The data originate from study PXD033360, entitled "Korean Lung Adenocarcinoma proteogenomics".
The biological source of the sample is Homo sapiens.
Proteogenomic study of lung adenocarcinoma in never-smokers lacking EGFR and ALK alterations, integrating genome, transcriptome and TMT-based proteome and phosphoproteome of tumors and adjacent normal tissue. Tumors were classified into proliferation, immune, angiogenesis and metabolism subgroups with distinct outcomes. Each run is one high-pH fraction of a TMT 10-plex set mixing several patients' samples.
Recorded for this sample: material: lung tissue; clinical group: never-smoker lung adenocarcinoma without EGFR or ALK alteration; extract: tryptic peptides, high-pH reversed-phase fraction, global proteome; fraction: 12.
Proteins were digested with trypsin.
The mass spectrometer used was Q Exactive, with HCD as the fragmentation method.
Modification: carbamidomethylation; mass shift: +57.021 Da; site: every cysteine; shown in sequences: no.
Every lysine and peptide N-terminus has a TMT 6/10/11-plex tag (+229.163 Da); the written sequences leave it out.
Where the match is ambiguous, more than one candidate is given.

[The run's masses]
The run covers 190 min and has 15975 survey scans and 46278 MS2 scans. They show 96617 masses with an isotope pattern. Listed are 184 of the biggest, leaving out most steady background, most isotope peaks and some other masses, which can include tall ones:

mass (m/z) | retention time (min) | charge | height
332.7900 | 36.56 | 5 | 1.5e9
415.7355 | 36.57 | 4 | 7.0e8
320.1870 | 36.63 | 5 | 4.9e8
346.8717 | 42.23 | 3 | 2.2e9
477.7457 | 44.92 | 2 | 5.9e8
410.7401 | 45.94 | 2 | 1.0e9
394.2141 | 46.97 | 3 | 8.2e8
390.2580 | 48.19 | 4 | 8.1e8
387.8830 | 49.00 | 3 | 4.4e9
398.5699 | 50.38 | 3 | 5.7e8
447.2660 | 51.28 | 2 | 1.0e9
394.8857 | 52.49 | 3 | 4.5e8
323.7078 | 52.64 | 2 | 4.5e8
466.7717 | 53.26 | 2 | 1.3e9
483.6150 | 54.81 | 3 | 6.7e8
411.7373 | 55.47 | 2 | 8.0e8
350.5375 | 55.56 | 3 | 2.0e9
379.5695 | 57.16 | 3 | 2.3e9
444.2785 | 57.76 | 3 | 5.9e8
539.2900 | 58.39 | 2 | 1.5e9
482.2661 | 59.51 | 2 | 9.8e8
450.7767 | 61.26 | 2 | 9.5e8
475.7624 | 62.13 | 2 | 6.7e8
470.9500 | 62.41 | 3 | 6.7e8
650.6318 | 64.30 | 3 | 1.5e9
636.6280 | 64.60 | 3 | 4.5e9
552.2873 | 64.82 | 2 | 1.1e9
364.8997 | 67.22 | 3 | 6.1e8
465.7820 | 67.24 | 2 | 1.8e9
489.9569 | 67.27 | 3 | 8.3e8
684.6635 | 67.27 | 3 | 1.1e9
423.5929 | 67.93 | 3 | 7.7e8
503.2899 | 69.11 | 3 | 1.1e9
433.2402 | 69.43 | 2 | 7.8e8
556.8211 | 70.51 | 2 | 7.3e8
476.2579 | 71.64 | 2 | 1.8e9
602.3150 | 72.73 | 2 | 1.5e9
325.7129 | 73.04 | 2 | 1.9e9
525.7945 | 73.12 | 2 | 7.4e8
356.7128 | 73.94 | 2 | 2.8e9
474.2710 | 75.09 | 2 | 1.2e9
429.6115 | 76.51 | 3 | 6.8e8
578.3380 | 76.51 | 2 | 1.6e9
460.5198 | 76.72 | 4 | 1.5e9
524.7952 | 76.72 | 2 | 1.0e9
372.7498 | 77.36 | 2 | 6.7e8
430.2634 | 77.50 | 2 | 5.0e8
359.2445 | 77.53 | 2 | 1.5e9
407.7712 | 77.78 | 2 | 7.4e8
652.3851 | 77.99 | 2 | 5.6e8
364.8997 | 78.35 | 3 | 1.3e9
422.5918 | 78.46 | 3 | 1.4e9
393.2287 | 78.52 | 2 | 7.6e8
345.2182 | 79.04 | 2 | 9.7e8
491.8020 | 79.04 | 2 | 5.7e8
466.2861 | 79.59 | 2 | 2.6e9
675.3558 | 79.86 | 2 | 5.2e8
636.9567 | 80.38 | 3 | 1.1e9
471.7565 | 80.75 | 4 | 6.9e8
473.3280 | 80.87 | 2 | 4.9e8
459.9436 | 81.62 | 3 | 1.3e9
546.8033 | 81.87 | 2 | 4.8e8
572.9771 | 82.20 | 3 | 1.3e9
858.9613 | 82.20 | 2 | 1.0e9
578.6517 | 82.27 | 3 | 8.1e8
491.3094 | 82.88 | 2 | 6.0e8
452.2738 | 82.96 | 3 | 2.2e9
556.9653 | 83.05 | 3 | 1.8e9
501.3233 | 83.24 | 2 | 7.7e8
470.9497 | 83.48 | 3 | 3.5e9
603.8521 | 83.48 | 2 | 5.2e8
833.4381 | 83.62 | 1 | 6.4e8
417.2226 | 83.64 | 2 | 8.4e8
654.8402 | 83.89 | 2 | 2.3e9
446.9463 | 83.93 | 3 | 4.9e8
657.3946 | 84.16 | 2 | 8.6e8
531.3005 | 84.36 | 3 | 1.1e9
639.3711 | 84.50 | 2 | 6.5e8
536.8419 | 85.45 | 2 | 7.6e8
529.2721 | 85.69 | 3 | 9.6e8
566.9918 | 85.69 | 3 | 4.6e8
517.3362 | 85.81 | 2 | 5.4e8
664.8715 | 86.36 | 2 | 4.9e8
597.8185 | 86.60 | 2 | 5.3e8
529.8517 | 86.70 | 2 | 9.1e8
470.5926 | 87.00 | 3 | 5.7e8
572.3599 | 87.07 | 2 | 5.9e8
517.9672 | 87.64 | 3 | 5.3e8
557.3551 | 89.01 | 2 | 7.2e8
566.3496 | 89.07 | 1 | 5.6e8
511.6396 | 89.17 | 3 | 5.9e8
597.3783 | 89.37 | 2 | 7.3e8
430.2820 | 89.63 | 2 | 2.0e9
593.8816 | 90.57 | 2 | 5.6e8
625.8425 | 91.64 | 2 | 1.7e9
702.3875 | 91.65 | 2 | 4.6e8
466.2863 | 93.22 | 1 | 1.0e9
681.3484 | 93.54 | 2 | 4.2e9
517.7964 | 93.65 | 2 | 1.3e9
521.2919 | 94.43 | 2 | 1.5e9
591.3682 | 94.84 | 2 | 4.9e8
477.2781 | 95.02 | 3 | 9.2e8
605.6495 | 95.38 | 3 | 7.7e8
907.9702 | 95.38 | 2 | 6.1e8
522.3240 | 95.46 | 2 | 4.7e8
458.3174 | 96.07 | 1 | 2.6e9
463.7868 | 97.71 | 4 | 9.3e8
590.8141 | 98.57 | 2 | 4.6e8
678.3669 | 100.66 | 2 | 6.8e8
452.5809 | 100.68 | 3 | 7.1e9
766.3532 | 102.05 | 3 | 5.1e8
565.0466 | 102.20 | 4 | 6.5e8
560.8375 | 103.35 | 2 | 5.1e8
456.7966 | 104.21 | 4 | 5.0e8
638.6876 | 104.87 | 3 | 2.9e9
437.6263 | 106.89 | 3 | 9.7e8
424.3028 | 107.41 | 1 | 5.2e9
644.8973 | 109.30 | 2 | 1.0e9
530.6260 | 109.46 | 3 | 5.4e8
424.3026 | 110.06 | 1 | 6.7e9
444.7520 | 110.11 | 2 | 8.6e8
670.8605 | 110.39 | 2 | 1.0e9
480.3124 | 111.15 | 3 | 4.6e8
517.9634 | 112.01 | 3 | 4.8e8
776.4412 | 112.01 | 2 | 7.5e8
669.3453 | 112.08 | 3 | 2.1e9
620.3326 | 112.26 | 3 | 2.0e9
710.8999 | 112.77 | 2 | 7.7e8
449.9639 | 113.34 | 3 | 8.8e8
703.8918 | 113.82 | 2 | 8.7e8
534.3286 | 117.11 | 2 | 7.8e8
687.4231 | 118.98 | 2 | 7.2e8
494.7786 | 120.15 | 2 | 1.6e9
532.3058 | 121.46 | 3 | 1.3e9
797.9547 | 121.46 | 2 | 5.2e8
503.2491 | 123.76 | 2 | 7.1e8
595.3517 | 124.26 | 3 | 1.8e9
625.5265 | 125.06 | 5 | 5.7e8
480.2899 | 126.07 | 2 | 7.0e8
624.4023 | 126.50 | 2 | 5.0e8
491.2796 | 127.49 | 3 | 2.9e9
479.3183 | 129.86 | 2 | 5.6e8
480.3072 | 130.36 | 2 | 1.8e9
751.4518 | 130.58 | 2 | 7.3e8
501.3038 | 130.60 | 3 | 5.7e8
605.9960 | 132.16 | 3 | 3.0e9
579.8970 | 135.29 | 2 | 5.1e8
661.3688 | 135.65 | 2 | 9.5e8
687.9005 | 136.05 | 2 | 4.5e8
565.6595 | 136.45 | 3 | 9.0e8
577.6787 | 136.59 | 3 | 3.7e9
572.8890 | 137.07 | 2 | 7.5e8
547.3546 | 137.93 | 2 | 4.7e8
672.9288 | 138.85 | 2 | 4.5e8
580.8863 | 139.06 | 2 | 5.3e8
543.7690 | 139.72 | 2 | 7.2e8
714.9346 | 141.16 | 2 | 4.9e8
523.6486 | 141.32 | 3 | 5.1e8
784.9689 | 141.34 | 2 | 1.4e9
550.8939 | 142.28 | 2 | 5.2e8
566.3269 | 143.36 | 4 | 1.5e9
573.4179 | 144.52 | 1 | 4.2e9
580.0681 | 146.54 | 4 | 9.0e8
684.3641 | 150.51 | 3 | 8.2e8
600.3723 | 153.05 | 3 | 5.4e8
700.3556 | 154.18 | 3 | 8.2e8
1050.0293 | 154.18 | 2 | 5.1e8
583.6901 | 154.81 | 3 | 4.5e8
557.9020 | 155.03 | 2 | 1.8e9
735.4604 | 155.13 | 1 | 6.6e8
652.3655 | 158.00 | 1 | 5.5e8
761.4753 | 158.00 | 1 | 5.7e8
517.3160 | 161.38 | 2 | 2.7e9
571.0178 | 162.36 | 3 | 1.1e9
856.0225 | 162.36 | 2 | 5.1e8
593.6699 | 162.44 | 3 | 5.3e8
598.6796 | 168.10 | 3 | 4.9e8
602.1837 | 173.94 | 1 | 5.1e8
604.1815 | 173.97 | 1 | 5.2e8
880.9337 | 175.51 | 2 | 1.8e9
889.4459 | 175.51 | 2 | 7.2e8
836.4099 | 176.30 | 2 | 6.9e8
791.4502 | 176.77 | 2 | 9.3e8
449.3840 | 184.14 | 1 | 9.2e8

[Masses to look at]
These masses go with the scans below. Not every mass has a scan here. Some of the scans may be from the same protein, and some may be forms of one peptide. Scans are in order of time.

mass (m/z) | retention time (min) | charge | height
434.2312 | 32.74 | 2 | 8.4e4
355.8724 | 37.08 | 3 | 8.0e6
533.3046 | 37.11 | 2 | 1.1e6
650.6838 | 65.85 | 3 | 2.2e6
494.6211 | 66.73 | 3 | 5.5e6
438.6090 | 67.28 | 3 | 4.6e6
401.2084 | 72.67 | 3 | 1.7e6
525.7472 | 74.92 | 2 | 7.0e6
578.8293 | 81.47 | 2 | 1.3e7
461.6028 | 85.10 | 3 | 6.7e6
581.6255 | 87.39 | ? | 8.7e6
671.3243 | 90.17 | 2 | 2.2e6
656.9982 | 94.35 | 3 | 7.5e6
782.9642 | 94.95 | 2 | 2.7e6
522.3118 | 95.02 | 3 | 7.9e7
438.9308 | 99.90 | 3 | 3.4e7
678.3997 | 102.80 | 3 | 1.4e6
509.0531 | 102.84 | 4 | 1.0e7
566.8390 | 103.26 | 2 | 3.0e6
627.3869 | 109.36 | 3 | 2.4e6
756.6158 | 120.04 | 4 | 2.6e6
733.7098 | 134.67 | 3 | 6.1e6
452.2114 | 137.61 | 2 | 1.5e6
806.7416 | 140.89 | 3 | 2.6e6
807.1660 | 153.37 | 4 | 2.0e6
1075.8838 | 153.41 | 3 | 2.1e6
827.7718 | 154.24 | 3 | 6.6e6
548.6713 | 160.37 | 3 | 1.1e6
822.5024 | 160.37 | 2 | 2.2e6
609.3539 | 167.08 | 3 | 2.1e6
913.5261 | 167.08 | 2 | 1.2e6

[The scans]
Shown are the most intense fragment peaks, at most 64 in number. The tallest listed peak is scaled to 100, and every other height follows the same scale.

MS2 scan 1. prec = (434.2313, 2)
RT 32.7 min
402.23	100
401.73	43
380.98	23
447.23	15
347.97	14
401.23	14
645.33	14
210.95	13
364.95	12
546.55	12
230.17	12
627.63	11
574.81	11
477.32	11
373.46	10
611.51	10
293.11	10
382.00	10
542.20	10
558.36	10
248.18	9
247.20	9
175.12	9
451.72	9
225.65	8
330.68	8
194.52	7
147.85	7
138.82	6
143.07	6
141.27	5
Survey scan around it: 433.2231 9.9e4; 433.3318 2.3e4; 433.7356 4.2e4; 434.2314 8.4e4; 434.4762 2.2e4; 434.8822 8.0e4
Best candidate: not identified

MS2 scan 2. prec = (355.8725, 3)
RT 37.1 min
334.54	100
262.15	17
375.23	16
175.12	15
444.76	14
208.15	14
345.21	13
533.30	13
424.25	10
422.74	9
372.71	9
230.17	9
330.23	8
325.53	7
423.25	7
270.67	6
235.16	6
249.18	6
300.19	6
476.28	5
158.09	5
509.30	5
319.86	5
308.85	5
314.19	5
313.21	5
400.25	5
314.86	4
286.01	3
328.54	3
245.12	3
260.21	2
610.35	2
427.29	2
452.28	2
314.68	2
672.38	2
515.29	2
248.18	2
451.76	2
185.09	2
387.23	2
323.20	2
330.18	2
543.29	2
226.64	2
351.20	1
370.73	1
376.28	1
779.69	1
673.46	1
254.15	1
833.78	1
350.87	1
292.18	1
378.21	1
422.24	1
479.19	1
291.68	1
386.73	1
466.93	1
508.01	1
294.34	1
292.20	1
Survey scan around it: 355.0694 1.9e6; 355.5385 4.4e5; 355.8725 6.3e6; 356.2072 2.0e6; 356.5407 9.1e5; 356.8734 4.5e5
Best candidate: M[+15.9949]RGTISR (confidence 0.99)
From: Small ribosomal subunit protein uS2 (RPSA, P08865) (or a close relative)
Ions assigned: y(1) +R at 175.12, y(2) +S at 262.15, y(3) +I at 375.23, y(4) +T at 476.28, y(6)++ +RG at 345.21, b(2) +M[+15.9949]R at 533.30, y(1)-NH3 at 158.09, y(2)-NH3 at 245.12, y(6)-NH3 at 672.38, b(2)-H2O at 515.29, precursor-CH4SO+++ at 334.54, tag ion at 230.17

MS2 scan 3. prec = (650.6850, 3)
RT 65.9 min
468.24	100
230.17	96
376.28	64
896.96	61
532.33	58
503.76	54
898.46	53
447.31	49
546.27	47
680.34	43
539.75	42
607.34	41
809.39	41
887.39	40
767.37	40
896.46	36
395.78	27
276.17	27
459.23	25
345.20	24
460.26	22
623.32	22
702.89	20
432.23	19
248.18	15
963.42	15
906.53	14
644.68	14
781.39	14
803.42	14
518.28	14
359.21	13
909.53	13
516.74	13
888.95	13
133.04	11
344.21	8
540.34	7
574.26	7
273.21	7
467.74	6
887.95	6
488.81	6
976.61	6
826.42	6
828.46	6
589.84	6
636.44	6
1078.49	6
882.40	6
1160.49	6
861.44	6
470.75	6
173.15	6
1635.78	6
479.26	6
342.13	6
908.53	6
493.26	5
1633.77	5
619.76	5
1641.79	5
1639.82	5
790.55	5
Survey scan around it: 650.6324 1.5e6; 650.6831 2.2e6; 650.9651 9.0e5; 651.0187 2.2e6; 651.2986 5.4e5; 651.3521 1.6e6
Best candidate: DSNPEDSGEGKK (confidence 0.99)
From: Ankyrin repeat and MYND domain-containing protein 2 (ANKMY2, Q8IV38)
Ions assigned: y(1) +K at 376.28, y(3) +GK at 790.55, y(3)++ at 395.78, y(5) +GE at 976.61, y(5)++ at 488.81, y(6)++ +S at 532.33, y(7)++ +D at 589.84, y(9)++ +PE at 702.89, y(11)++ +SN at 803.42, b(1) +D at 345.20, b(2) +S at 432.23, b(3) +N at 546.27, b(6) +PED at 887.39, b(9) +SGE at 1160.49, a(3) at 518.28, precursor-H2O+++ at 644.68, int. PED at 342.13, tag ion at 230.17

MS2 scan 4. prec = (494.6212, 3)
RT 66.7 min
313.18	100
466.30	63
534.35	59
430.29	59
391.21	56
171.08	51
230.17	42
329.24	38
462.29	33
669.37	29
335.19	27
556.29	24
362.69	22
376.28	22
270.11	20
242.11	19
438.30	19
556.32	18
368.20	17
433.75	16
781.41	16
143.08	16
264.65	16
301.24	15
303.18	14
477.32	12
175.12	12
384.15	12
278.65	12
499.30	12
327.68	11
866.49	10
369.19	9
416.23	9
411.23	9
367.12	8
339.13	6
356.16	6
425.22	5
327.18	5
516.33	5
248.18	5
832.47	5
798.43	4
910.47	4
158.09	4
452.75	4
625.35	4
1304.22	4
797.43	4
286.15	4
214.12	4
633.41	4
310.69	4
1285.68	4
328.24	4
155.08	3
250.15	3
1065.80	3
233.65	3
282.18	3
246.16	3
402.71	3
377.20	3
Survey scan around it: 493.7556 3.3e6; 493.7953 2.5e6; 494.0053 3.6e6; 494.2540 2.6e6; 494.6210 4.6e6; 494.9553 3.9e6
Best candidate: VHPGDNVGTK (confidence 0.99)
From: Ectopic P granules protein 5 homolog (EPG5, Q9HCE0)
Ions assigned: y(1) +K at 376.28, y(2) +T at 477.32, y(3) +G at 534.35, y(4) +V at 633.41, b(1) +V at 329.24, b(2) +H at 466.30, b(2)++ at 233.65, b(3)++ +P at 282.18, b(4)++ +G at 310.69, b(5)++ +D at 368.20, b(6)++ +N at 425.22, y(3)-H2O at 516.33, a(1) at 301.24, a(2) at 438.30, int. PGD at 270.11, int. PGDN at 384.15, tag ion at 230.17

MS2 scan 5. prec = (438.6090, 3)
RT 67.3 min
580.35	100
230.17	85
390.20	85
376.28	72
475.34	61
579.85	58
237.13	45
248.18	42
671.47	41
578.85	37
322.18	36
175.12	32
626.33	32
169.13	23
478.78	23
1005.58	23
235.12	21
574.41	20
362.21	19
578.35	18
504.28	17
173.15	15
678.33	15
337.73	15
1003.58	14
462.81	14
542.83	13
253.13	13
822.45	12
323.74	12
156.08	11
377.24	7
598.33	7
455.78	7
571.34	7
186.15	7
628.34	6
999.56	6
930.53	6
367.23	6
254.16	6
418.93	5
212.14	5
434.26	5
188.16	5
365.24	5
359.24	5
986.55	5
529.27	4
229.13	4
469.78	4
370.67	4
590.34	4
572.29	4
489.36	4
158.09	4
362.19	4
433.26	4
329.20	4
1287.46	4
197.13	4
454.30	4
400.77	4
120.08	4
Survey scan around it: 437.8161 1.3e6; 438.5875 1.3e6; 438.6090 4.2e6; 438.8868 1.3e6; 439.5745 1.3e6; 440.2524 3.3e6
Best candidate: CPRPVVK (confidence 0.85)
From: T-cell surface glycoprotein CD8 alpha chain (CD8A, P01732)
Ions assigned: y(1) +K at 376.28, y(2) +V at 475.34, y(3) +V at 574.41, y(4) +P at 671.47, y(6)++ +PR at 462.81, b(1) +C at 390.20, b(3)++ +PR at 322.18, b(6)++ +PVV at 469.78, y(6)-NH3++ at 454.30, b(3)-NH3 at 626.33, b(4)-NH3++ at 362.19, b(5)-NH3 at 822.45, a(1) at 362.21, tag ion at 230.17

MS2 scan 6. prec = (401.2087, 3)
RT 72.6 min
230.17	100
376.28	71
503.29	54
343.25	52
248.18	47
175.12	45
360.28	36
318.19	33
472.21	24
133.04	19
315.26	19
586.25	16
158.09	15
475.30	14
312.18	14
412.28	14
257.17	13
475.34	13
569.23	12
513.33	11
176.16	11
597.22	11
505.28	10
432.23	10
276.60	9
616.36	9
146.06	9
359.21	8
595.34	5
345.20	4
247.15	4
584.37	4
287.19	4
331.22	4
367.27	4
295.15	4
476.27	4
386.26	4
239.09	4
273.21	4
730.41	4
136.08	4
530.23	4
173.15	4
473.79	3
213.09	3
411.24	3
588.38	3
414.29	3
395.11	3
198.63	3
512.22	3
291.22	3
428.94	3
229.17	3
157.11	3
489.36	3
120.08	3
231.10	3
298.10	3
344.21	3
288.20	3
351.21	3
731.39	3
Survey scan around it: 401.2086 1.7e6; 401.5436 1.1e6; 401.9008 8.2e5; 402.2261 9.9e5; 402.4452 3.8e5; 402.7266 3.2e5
Best candidate: LCLNCHR (confidence 0.99)
From: VWFA and cache domain-containing protein 1 (CACHD1, Q5VU97)
Ions assigned: y(1) +R at 175.12, y(2) +H at 312.18, y(3) +C at 472.21, y(4) +N at 586.25, b(1) +L at 343.25, b(2) +C at 503.29, b(4) +LN at 730.41, y(1)-H2O at 157.11, y(1)-NH3 at 158.09, y(2)-NH3 at 295.15, y(4)-NH3 at 569.23, a(1) at 315.26, a(3) at 588.38, imm. C(cam) at 133.04, tag ion at 230.17

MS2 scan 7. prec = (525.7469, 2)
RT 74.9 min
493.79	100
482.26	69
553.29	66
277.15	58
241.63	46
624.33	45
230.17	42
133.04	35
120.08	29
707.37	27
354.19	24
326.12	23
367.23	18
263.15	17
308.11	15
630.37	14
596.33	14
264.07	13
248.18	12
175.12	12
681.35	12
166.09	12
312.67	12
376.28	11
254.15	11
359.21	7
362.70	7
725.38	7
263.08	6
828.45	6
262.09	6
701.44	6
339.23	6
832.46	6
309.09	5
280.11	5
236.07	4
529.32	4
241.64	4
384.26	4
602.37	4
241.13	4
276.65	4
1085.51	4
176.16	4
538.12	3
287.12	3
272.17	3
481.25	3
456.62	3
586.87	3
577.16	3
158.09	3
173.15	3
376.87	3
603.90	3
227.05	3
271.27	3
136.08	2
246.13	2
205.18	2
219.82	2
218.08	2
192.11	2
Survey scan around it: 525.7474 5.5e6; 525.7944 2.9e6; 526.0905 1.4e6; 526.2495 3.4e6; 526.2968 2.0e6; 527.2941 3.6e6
Best candidate: HDAATCF (confidence 0.99)
From: Alpha-soluble NSF attachment protein (NAPA, P54920)
Ions assigned: y(1) +F at 166.09, y(2) +C at 326.12, b(1) +H at 367.23, b(2) +D at 482.26, b(3) +A at 553.29, b(4) +A at 624.33, b(4)++ at 312.67, b(5) +T at 725.38, y(2)-H2O at 308.11, b(5)-H2O at 707.37, b(5)-H2O++ at 354.19, a(1) at 339.23, a(4) at 596.33, imm. F at 120.08, imm. C(cam) at 133.04, tag ion at 230.17

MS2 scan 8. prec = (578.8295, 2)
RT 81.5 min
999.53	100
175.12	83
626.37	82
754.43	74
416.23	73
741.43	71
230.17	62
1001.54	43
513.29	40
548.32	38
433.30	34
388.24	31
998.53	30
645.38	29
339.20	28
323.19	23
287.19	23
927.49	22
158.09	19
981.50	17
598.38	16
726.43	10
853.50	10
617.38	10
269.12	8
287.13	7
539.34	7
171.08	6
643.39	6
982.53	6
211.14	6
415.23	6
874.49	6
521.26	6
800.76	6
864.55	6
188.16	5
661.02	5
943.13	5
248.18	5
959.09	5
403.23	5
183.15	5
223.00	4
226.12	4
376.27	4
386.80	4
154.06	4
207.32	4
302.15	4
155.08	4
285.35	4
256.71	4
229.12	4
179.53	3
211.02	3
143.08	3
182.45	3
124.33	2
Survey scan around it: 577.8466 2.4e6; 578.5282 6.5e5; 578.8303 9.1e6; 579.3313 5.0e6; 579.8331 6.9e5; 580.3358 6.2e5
Best candidate: GEPLQVER (confidence 0.99)
From: Tumor-associated calcium signal transducer 2 (TACSTD2, P09758)
Ions assigned: y(1) +R at 175.12, y(3) +VE at 403.23, y(6) +PLQ at 741.43, b(1) +G at 287.19, b(2) +E at 416.23, b(3) +P at 513.29, b(4) +L at 626.37, b(5) +Q at 754.43, b(6) +V at 853.50, y(1)-NH3 at 158.09, y(2)-NH3 at 287.13, a(2) at 388.24, a(4) at 598.38, a(5) at 726.43, int. PL-CO at 183.15, int. PL at 211.14, int. VE at 229.12, int. PLQ at 339.20, tag ion at 230.17

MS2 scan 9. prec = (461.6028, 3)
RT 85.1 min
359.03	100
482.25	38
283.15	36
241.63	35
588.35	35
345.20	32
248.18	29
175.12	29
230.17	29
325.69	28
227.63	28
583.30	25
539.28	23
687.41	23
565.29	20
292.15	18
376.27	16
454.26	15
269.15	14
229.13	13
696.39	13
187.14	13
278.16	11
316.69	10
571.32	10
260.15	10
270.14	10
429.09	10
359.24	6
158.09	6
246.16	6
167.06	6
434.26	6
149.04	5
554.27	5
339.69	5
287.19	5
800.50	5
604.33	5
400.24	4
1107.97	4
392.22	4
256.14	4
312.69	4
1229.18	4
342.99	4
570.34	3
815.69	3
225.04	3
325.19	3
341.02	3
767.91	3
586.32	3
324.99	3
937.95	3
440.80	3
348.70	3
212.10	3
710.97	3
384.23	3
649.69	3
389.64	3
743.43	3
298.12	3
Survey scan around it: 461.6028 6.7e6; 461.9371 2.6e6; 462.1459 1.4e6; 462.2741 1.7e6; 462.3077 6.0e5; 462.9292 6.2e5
Best candidate: DHTLVQTIAR (confidence 0.99)
From: Ribosomal RNA processing protein 1 homolog B (RRP1B, Q14684)
Ions assigned: y(1) +R at 175.12, y(2) +A at 246.16, y(3) +I at 359.24, y(5) +QT at 588.35, y(6) +V at 687.41, y(7) +L at 800.50, b(1) +D at 345.20, b(2) +H at 482.25, b(2)++ at 241.63, b(3) +T at 583.30, b(3)++ at 292.15, b(4) +L at 696.39, b(4)++ at 348.70, y(1)-NH3 at 158.09, y(2)-NH3 at 229.13, y(5)-H2O at 570.34, y(5)-NH3 at 571.32, b(3)-H2O at 565.29, b(3)-H2O++ at 283.15, b(4)-H2O++ at 339.69, a(2) at 454.26, tag ion at 230.17

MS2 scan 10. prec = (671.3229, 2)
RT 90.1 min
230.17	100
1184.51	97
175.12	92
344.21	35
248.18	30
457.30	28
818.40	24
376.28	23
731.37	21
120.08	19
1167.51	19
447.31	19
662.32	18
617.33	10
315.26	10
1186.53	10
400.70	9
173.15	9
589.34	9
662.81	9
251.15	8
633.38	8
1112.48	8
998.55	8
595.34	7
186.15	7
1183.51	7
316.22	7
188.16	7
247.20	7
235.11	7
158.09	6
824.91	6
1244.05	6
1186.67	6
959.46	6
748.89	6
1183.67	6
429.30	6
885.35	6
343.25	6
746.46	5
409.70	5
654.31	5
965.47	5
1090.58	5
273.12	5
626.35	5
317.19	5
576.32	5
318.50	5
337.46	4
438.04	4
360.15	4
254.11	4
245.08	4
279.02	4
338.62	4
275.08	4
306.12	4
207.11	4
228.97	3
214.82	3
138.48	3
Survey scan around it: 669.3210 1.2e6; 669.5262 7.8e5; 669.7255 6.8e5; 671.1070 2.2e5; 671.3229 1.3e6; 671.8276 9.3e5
Best candidate: NLCNSFSDR (confidence 0.99)
From: VWFA and cache domain-containing protein 1 (CACHD1, Q5VU97)
Ions assigned: y(1) +R at 175.12, y(7) at 885.35, b(1) +N at 344.21, b(2) +L at 457.30, b(3) +C at 617.33, b(4) +N at 731.37, b(5) +S at 818.40, b(6) +F at 965.47, y(1)-NH3 at 158.09, y(2)-NH3 at 273.12, y(3)-NH3 at 360.15, y(4)-NH3++ at 254.11, a(1) at 316.22, a(2) at 429.30, a(3) at 589.34, precursor-H2O++ at 662.32, precursor-NH3++ at 662.81, imm. F at 120.08, tag ion at 230.17

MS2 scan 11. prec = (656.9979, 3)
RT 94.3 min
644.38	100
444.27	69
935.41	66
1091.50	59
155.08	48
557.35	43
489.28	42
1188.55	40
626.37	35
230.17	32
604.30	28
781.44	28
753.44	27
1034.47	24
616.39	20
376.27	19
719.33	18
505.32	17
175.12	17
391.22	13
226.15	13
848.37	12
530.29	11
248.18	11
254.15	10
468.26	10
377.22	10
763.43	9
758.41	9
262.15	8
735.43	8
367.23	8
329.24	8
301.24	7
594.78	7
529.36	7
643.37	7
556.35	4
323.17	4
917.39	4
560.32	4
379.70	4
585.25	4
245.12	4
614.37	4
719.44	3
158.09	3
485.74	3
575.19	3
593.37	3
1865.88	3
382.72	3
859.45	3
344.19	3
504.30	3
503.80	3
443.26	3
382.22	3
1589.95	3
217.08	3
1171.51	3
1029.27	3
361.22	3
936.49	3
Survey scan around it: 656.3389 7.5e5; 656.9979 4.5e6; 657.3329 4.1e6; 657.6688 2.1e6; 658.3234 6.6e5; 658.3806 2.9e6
Best candidate: VDLSHPGVSEDDQVSR (confidence 0.99)
From: UDP-glucose 6-dehydrogenase (UGDH, O60701)
Ions assigned: y(1) +R at 175.12, y(2) +S at 262.15, y(3) +V at 361.22, y(4) +Q at 489.28, y(5) +D at 604.30, y(6) +D at 719.33, y(7) +E at 848.37, y(8) +S at 935.41, y(9) +V at 1034.47, y(10) +G at 1091.50, y(11) +P at 1188.55, y(11)++ at 594.78, b(1) +V at 329.24, b(2) +D at 444.27, b(3) +L at 557.35, b(4) +S at 644.38, b(5) +H at 781.44, b(5)++ at 391.22, b(7)++ +PG at 468.26, y(1)-NH3 at 158.09, y(2)-NH3 at 245.12, y(3)-NH3 at 344.19, y(8)-H2O at 917.39, b(4)-H2O at 626.37, b(5)-H2O at 763.43, b(5)-H2O++ at 382.22, a(1) at 301.24, a(3) at 529.36, a(4) at 616.39, a(5) at 753.44, int. PG at 155.08, int. SE at 217.08, int. PGV at 254.15, int. PGVSED at 585.25, tag ion at 230.17

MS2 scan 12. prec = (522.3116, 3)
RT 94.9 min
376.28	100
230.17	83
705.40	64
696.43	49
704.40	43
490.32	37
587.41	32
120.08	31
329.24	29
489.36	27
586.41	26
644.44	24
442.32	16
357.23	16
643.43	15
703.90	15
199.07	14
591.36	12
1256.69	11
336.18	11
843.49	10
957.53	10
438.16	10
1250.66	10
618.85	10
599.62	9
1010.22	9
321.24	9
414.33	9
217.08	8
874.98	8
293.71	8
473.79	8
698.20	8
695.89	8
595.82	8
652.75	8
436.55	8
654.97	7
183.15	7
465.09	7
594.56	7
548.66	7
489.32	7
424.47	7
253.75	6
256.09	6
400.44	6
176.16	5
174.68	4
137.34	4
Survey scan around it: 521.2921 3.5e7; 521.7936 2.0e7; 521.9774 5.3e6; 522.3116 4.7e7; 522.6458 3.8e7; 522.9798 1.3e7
Best candidate: VIRDFNTNK (confidence 0.99)
From: ELAV-like protein 1 (ELAVL1, Q15717) (or a close relative)
Ions assigned: y(1) +K at 376.28, y(2) +N at 490.32, y(3) +T at 591.36, y(4) +N at 705.40, y(8)++ at 618.85, b(1) +V at 329.24, b(2) +I at 442.32, b(4)++ +RD at 357.23, b(4)-NH3 at 696.43, b(5)-NH3 at 843.49, b(6)-NH3 at 957.53, a(2) at 414.33, imm. F at 120.08, tag ion at 230.17

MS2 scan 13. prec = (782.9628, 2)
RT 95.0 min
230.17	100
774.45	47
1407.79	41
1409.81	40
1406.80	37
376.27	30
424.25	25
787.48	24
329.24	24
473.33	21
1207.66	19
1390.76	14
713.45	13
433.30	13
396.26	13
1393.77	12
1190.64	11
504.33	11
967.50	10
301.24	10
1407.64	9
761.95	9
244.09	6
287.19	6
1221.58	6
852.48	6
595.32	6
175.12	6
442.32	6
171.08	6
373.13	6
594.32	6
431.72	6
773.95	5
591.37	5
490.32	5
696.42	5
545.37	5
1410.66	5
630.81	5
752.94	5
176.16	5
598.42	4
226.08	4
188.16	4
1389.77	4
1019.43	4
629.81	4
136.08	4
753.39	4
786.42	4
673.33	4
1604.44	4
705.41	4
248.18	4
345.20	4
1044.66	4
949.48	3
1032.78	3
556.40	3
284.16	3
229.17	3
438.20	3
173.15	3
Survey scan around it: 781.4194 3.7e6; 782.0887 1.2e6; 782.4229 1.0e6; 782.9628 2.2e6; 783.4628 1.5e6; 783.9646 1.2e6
The same neutral mass as scan 12, in a different charge state and at about the same time. The peaks in common include scan 12's b(1), b(2), y(1), y(2), y(3) and y(4).
Best candidate: VIRDFNTNK (confidence 0.99)
From: ELAV-like protein 1 (ELAVL1, Q15717) (or a close relative)
Ions assigned: y(1) +K at 376.27, y(2) +N at 490.32, y(3) +T at 591.37, y(4) +N at 705.41, y(5) +F at 852.48, y(6) +D at 967.50, b(1) +V at 329.24, b(2) +I at 442.32, b(3) +R at 598.42, b(4) +D at 713.45, b(8)++ at 595.32, b(4)-NH3 at 696.42, a(1) at 301.24, precursor-H2O++ at 773.95, precursor-NH3++ at 774.45, tag ion at 230.17

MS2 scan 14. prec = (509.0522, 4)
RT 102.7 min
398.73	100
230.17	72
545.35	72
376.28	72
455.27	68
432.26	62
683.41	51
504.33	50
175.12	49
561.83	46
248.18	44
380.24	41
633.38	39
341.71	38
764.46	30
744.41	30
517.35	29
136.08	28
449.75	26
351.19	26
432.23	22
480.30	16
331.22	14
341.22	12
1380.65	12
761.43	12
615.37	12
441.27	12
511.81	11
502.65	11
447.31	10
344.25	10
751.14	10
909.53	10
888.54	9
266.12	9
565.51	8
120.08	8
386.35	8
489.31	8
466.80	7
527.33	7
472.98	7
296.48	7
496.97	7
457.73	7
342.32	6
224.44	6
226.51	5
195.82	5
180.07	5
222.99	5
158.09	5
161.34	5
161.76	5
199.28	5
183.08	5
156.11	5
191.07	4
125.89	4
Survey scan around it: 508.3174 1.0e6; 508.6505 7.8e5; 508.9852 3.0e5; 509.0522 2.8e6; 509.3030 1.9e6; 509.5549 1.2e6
Best candidate: TTLHNLLLHQEGAK (confidence 0.99)
From: Catenin beta-1 (CTNNB1, P35222)
Ions assigned: y(1) +K at 376.28, y(2) +A at 447.31, y(3) +G at 504.33, y(4) +E at 633.38, y(5) +Q at 761.43, y(6)++ +H at 449.75, b(1) +T at 331.22, b(2) +T at 432.26, b(3) +L at 545.35, b(4)++ +H at 341.71, b(5)++ +N at 398.73, b(6) +L at 909.53, b(6)++ at 455.27, b(7)++ +L at 511.81, y(4)-H2O at 615.37, y(5)-NH3 at 744.41, b(3)-H2O at 527.33, a(3) at 517.35, int. HQ at 266.12, int. NLL at 341.22, tag ion at 230.17

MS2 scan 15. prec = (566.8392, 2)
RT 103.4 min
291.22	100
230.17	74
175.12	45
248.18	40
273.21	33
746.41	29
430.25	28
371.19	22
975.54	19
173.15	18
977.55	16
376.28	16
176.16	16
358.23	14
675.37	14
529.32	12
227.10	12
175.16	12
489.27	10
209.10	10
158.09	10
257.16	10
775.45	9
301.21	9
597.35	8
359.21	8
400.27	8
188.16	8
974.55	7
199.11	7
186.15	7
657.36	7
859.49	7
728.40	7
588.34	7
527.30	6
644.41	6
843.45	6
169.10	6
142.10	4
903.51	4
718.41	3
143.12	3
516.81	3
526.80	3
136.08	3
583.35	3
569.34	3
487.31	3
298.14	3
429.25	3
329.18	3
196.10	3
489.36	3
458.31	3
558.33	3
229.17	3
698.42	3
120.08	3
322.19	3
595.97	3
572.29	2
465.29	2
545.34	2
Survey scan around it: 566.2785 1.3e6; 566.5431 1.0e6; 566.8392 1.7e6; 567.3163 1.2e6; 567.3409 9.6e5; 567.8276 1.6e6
Best candidate: QMVSAIVR (confidence 0.99)
From: Catenin beta-1 (CTNNB1, P35222)
Ions assigned: y(1) +R at 175.12, y(4) +AIV at 458.31, y(5) +S at 545.34, y(6) +V at 644.41, y(7) +M at 775.45, b(1) +Q at 358.23, b(2) +M at 489.27, b(3) +V at 588.34, b(4) +S at 675.37, b(5) +A at 746.41, b(6) +I at 859.49, y(1)-NH3 at 158.09, y(2)-NH3 at 257.16, b(4)-H2O at 657.36, b(5)-H2O at 728.40, a(5) at 718.41, precursor-NH3++ at 558.33, tag ion at 230.17

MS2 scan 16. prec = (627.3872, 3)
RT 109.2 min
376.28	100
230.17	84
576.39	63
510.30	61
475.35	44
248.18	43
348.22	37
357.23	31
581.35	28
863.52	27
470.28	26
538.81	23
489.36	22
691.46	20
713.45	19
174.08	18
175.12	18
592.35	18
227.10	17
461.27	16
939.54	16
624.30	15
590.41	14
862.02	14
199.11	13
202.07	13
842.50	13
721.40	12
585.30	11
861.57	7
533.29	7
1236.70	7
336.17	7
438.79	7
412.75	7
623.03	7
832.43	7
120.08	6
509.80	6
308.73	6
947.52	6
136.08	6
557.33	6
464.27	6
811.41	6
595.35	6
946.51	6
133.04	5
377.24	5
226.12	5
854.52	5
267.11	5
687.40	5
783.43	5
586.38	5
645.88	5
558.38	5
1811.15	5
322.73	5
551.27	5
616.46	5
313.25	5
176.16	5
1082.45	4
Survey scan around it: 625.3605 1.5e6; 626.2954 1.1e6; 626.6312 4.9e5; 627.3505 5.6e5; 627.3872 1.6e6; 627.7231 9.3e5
Best candidate: GKPYDGITTIK (confidence 0.99)
From: Nuclear receptor corepressor 1 (NCOR1, O75376)
Ions assigned: y(1) +K at 376.28, y(2) +I at 489.36, y(3) +T at 590.41, y(4) +T at 691.46, y(9) at 1236.70, b(2)++ +GK at 322.73, b(5)++ +PYD at 510.30, b(6)++ +G at 538.81, b(7)++ +I at 595.35, b(8)++ +T at 645.88, b(9)-H2O++ at 687.40, a(2) at 616.46, imm. Y at 136.08, tag ion at 230.17

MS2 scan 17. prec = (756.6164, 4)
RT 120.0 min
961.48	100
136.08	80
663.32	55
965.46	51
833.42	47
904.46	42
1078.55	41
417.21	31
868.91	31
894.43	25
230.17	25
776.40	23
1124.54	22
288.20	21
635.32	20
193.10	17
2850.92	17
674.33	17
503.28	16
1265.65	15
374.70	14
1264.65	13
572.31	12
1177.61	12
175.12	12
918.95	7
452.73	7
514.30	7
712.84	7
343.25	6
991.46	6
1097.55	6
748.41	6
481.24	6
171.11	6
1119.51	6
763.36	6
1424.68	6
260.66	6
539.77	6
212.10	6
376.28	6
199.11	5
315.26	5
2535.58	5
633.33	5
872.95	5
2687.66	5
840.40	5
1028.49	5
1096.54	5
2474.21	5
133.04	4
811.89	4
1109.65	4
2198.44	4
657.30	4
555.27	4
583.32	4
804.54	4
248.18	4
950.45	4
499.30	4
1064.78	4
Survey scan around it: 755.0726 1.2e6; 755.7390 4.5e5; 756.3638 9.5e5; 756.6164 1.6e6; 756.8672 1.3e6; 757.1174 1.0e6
Best candidate: ICCIGAGYVGGPTCSVIAHM[+15.9949]CPEIR (confidence 0.90)
From: UDP-glucose 6-dehydrogenase (UGDH, O60701)
Ions assigned: y(1) +R at 175.12, y(2) +I at 288.20, y(4) +PE at 514.30, y(5) +C at 674.33, y(17)++ at 950.45, b(1) +I at 343.25, b(2) +C at 503.28, b(3) +C at 663.32, b(4) +I at 776.40, b(5) +G at 833.42, b(6) +A at 904.46, b(7) +G at 961.48, b(8) +Y at 1124.54, y(5)-NH3 at 657.30, y(7)-CH4SO at 894.43, y(8)-CH4SO at 965.46, y(9)-CH4SO at 1078.55, y(10)-CH4SO at 1177.61, y(11)-CH4SO at 1264.65, y(12)-CH4SO at 1424.68, a(1) at 315.26, a(3) at 635.32, a(4) at 748.41, a(8) at 1096.54, int. IG at 171.11, int. PT at 199.11, int. GGP at 212.10, imm. C(cam) at 133.04, imm. Y at 136.08, tag ion at 230.17, a(8) iso1 at 1097.55, y(11)-CH4SO iso1 at 1265.65

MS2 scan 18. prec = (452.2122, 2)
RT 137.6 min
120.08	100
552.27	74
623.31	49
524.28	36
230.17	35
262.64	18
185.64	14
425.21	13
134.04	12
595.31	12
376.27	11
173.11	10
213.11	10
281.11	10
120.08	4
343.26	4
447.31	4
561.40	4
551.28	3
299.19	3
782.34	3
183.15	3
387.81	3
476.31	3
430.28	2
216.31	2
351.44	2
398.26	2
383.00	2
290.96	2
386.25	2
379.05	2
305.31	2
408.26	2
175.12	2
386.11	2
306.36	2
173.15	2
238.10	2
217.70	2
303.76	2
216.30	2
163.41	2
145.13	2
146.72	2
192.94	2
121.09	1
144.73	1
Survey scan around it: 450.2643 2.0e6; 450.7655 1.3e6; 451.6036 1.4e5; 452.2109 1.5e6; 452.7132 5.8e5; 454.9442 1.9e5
Best candidate: none found

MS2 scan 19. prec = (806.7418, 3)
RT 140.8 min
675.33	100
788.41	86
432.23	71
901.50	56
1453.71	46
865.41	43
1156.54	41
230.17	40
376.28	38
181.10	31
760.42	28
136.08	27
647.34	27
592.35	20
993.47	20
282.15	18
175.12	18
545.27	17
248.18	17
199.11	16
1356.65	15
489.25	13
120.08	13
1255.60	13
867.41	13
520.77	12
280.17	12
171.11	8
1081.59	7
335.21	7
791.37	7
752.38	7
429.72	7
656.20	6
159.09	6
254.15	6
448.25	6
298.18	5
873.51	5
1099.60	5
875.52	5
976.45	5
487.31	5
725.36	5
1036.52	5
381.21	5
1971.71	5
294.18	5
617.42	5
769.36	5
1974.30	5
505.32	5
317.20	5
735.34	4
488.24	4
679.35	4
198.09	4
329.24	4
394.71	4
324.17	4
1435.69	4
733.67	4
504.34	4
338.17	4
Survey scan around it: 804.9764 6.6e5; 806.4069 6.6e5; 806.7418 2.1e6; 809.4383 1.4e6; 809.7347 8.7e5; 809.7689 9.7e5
Best candidate: SN[+0.9840]GWILPTVYQGM[+15.9949]YNATTR (confidence 0.90)
From: Aflatoxin B1 aldehyde reductase member 2 (AKR7A2, O43488)
Ions assigned: y(1) +R at 175.12, y(4) +ATT at 448.25, y(6) +YN at 725.36, b(1) +S at 317.20, b(2) +N[+0.9840] at 432.23, b(3) +G at 489.25, b(4) +W at 675.33, b(5) +I at 788.41, b(6) +L at 901.50, b(8) +PT at 1099.60, y(5)-NH3 at 545.27, y(8)-CH4SO at 865.41, y(9)-CH4SO at 993.47, y(10)-CH4SO at 1156.54, y(11)-CH4SO at 1255.60, y(12)-CH4SO at 1356.65, y(13)-CH4SO at 1453.71, b(8)-H2O at 1081.59, a(4) at 647.34, a(5) at 760.42, int. PT-CO at 171.11, int. PT-H2O at 181.10, int. PT at 199.11, int. PTV-H2O at 280.17, int. PTV at 298.18, imm. Y at 136.08, imm. W at 159.09, tag ion at 230.17

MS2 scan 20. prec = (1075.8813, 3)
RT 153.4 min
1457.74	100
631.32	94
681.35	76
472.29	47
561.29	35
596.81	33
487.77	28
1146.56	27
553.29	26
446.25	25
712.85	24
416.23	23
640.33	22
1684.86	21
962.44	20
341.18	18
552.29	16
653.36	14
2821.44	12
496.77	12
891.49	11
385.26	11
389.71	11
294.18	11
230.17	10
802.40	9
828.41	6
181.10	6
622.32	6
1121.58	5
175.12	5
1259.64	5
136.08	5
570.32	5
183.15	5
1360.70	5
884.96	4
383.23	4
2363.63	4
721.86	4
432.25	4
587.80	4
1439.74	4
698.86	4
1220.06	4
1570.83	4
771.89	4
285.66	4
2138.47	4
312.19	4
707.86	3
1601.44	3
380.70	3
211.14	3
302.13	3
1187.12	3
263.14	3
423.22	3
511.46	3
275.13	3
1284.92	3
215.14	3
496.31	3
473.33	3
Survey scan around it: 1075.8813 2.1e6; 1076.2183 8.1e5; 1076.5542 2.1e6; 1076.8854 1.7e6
Best candidate: ADHQPLTEASYVNLPTIALCNTDSPLR (confidence 0.99)
From: Small ribosomal subunit protein uS2 (RPSA, P08865) (or a close relative)
Ions assigned: y(1) +R at 175.12, y(3) +PL at 385.26, y(4) +S at 472.29, y(7) +NTD at 802.40, y(8) +C at 962.44, y(10) +AL at 1146.56, y(11) +I at 1259.64, y(12) +T at 1360.70, y(13) +P at 1457.74, y(14) +L at 1570.83, y(15) +N at 1684.86, b(2) +AD at 416.23, b(3) +H at 553.29, b(4) +Q at 681.35, b(4)++ at 341.18, b(5)++ +P at 389.71, b(6) +L at 891.49, b(6)++ at 446.25, b(7)++ +T at 496.77, b(8) +E at 1121.58, b(8)++ at 561.29, b(9)++ +A at 596.81, b(10)++ +S at 640.33, b(11)++ +Y at 721.86, b(13)++ +VN at 828.41, b(14)++ +L at 884.96, y(13)-H2O at 1439.74, b(5)-H2O++ at 380.70, b(7)-H2O++ at 487.77, b(8)-H2O++ at 552.29, b(9)-H2O++ at 587.80, b(10)-H2O++ at 631.32, b(11)-H2O++ at 712.85, a(4) at 653.36, int. PL-CO at 183.15, int. PL at 211.14, int. LT at 215.14, int. YV at 263.14, int. PLT-H2O at 294.18, int. TEA at 302.13, int. PLT at 312.19, int. PTIA at 383.23, int. PTIAL at 496.31, imm. Y at 136.08, tag ion at 230.17

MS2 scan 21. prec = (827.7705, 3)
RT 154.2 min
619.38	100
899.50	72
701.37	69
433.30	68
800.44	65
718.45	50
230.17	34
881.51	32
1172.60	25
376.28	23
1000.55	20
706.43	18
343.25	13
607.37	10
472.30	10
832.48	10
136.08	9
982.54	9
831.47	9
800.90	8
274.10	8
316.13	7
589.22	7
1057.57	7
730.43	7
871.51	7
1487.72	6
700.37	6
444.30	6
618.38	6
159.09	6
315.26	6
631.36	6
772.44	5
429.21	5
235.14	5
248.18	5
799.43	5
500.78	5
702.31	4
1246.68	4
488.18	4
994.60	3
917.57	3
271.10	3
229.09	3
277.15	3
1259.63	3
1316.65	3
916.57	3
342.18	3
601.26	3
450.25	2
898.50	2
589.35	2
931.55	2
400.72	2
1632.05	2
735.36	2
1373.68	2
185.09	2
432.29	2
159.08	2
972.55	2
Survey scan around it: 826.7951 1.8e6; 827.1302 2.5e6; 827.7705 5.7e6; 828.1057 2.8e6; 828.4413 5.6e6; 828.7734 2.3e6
Best candidate: LEGGDVVTGDSGGNLYVWGK (confidence 0.99)
From: Echinoderm microtubule-associated protein-like 2 (EML2, O95834)
Ions assigned: y(1) +K at 376.28, y(2) +G at 433.30, y(3) +W at 619.38, y(4) +V at 718.45, y(5) +Y at 881.51, y(6) +L at 994.60, b(1) +L at 343.25, b(2) +E at 472.30, b(5) +GGD at 701.37, b(6) +V at 800.44, b(7) +V at 899.50, b(8) +T at 1000.55, b(9) +G at 1057.57, b(10) +D at 1172.60, b(11) +S at 1259.63, b(12) +G at 1316.65, b(13) +G at 1373.68, b(14) +N at 1487.72, b(8)-H2O at 982.54, a(1) at 315.26, a(2) at 444.30, a(6) at 772.44, a(7) at 871.51, a(8) at 972.55, int. TG at 159.08, int. GGN at 229.09, int. TGD at 274.10, int. LY at 277.15, int. SGGN at 316.13, int. GGNL at 342.18, imm. Y at 136.08, imm. W at 159.09, tag ion at 230.17

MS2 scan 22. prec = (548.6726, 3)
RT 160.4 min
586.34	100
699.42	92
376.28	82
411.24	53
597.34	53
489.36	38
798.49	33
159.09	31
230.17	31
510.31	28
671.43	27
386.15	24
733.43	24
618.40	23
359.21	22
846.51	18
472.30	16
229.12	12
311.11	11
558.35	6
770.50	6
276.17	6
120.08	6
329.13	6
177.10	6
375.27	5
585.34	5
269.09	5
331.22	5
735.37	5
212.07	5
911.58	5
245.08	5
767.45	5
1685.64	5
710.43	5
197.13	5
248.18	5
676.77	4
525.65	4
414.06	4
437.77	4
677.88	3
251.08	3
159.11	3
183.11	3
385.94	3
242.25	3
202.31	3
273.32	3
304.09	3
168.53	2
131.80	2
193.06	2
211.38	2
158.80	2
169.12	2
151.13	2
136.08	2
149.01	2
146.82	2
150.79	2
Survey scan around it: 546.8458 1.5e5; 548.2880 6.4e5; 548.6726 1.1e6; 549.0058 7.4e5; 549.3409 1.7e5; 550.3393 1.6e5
Best candidate: ELNLVLDEIK (confidence 0.99)
From: Alpha-1,3-mannosyl-glycoprotein 4-beta-N-acetylglucosaminyltransferase B (MGAT4B, Q9UQ53)
Ions assigned: y(1) +K at 376.28, y(2) +I at 489.36, y(3) +E at 618.40, y(4) +D at 733.43, y(5) +L at 846.51, b(1) +E at 359.21, b(2) +L at 472.30, b(3) +N at 586.34, b(4) +L at 699.42, b(5) +V at 798.49, b(6) +L at 911.58, a(1) at 331.22, a(3) at 558.35, a(4) at 671.43, a(5) at 770.50, int. LD at 229.12, int. DE at 245.08, tag ion at 230.17

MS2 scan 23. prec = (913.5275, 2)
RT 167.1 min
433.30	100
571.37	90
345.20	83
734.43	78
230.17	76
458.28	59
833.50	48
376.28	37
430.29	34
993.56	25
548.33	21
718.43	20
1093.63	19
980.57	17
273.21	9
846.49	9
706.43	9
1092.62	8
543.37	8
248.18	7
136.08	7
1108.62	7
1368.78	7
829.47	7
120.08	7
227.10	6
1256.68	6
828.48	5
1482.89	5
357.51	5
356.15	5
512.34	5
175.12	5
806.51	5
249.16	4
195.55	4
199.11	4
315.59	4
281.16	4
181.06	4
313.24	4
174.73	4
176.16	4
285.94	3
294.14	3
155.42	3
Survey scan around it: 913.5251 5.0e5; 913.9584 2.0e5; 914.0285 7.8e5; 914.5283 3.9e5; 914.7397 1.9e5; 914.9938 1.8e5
Best candidate: DILYVFQGIDGK (confidence 0.99)
From: Gamma-tubulin complex component 3 (TUBGCP3, Q96CW5)
Ions assigned: y(1) +K at 376.28, y(2) +G at 433.30, y(3) +D at 548.33, y(5) +GI at 718.43, y(6) +Q at 846.49, y(7) +F at 993.56, y(8) +V at 1092.62, y(10) +LY at 1368.78, b(1) +D at 345.20, b(2) +I at 458.28, b(3) +L at 571.37, b(4) +Y at 734.43, b(5) +V at 833.50, b(6) +F at 980.57, b(7) +Q at 1108.62, y(6)-H2O at 828.48, y(6)-NH3 at 829.47, a(2) at 430.29, a(3) at 543.37, a(4) at 706.43, imm. F at 120.08, imm. Y at 136.08, tag ion at 230.17

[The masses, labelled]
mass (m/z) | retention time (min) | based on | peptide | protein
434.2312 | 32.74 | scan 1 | unknown | -
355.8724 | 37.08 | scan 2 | M[+15.9949]RGTISR | RPSA (or a close relative)
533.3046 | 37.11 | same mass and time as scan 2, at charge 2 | M[+15.9949]RGTISR | RPSA (or a close relative)
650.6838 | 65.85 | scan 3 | DSNPEDSGEGKK | ANKMY2
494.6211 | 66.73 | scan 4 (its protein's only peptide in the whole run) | VHPGDNVGTK | EPG5 (rests on one peptide)
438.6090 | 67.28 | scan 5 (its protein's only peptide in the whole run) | CPRPVVK | CD8A (rests on one peptide)
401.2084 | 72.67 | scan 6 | LCLNCHR | CACHD1
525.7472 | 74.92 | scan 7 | HDAATCF | NAPA
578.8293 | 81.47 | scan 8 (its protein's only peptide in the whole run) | GEPLQVER | TACSTD2 (rests on one peptide)
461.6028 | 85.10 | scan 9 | DHTLVQTIAR | RRP1B
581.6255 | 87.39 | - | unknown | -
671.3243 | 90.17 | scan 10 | NLCNSFSDR | CACHD1
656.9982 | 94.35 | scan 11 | VDLSHPGVSEDDQVSR | UGDH
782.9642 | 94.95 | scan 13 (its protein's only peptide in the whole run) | VIRDFNTNK | ELAVL1 (or a close relative) (rests on one peptide)
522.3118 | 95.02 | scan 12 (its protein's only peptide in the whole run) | VIRDFNTNK | ELAVL1 (or a close relative) (rests on one peptide)
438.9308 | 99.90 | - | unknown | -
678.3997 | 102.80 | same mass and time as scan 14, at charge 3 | TTLHNLLLHQEGAK | CTNNB1
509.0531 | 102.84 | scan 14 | TTLHNLLLHQEGAK | CTNNB1
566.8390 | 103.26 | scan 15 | QMVSAIVR | CTNNB1
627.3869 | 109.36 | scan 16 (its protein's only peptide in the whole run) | GKPYDGITTIK | NCOR1 (rests on one peptide)
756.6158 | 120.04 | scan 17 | ICCIGAGYVGGPTCSVIAHM[+15.9949]CPEIR | UGDH
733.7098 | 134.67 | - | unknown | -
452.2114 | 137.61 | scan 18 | unknown | -
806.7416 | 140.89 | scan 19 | SN[+0.9840]GWILPTVYQGM[+15.9949]YNATTR | AKR7A2
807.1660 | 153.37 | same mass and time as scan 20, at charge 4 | ADHQPLTEASYVNLPTIALCNTDSPLR | RPSA (or a close relative)
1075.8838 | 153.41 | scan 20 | ADHQPLTEASYVNLPTIALCNTDSPLR | RPSA (or a close relative)
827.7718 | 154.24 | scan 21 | LEGGDVVTGDSGGNLYVWGK | EML2
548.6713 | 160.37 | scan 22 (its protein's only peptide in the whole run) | ELNLVLDEIK | MGAT4B (rests on one peptide)
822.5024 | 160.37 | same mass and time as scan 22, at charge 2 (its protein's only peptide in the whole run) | ELNLVLDEIK | MGAT4B (rests on one peptide)
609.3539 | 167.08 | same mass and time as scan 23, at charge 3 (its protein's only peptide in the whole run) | DILYVFQGIDGK | TUBGCP3 (rests on one peptide)
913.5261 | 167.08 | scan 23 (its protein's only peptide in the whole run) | DILYVFQGIDGK | TUBGCP3 (rests on one peptide)

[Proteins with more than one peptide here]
- Scans 2 and 20: 2 peptides of Small ribosomal subunit protein uS2 (RPSA, P08865). These scans cover residues 129-155 and 185-191 of its 295 residues. Each could also come from a close relative.
- Scans 6 and 10: 2 peptides of VWFA and cache domain-containing protein 1 (CACHD1, Q5VU97). These scans cover residues 888-896 and 957-963 of its 1274 residues.
- Scans 11 and 17: 2 peptides of UDP-glucose 6-dehydrogenase (UGDH, O60701). These scans cover residues 7-31 and 378-393 of its 494 residues.
- Scans 14 and 15: 2 peptides of Catenin beta-1 (CTNNB1, P35222). These scans cover residues 193-200 and 257-270 of its 781 residues.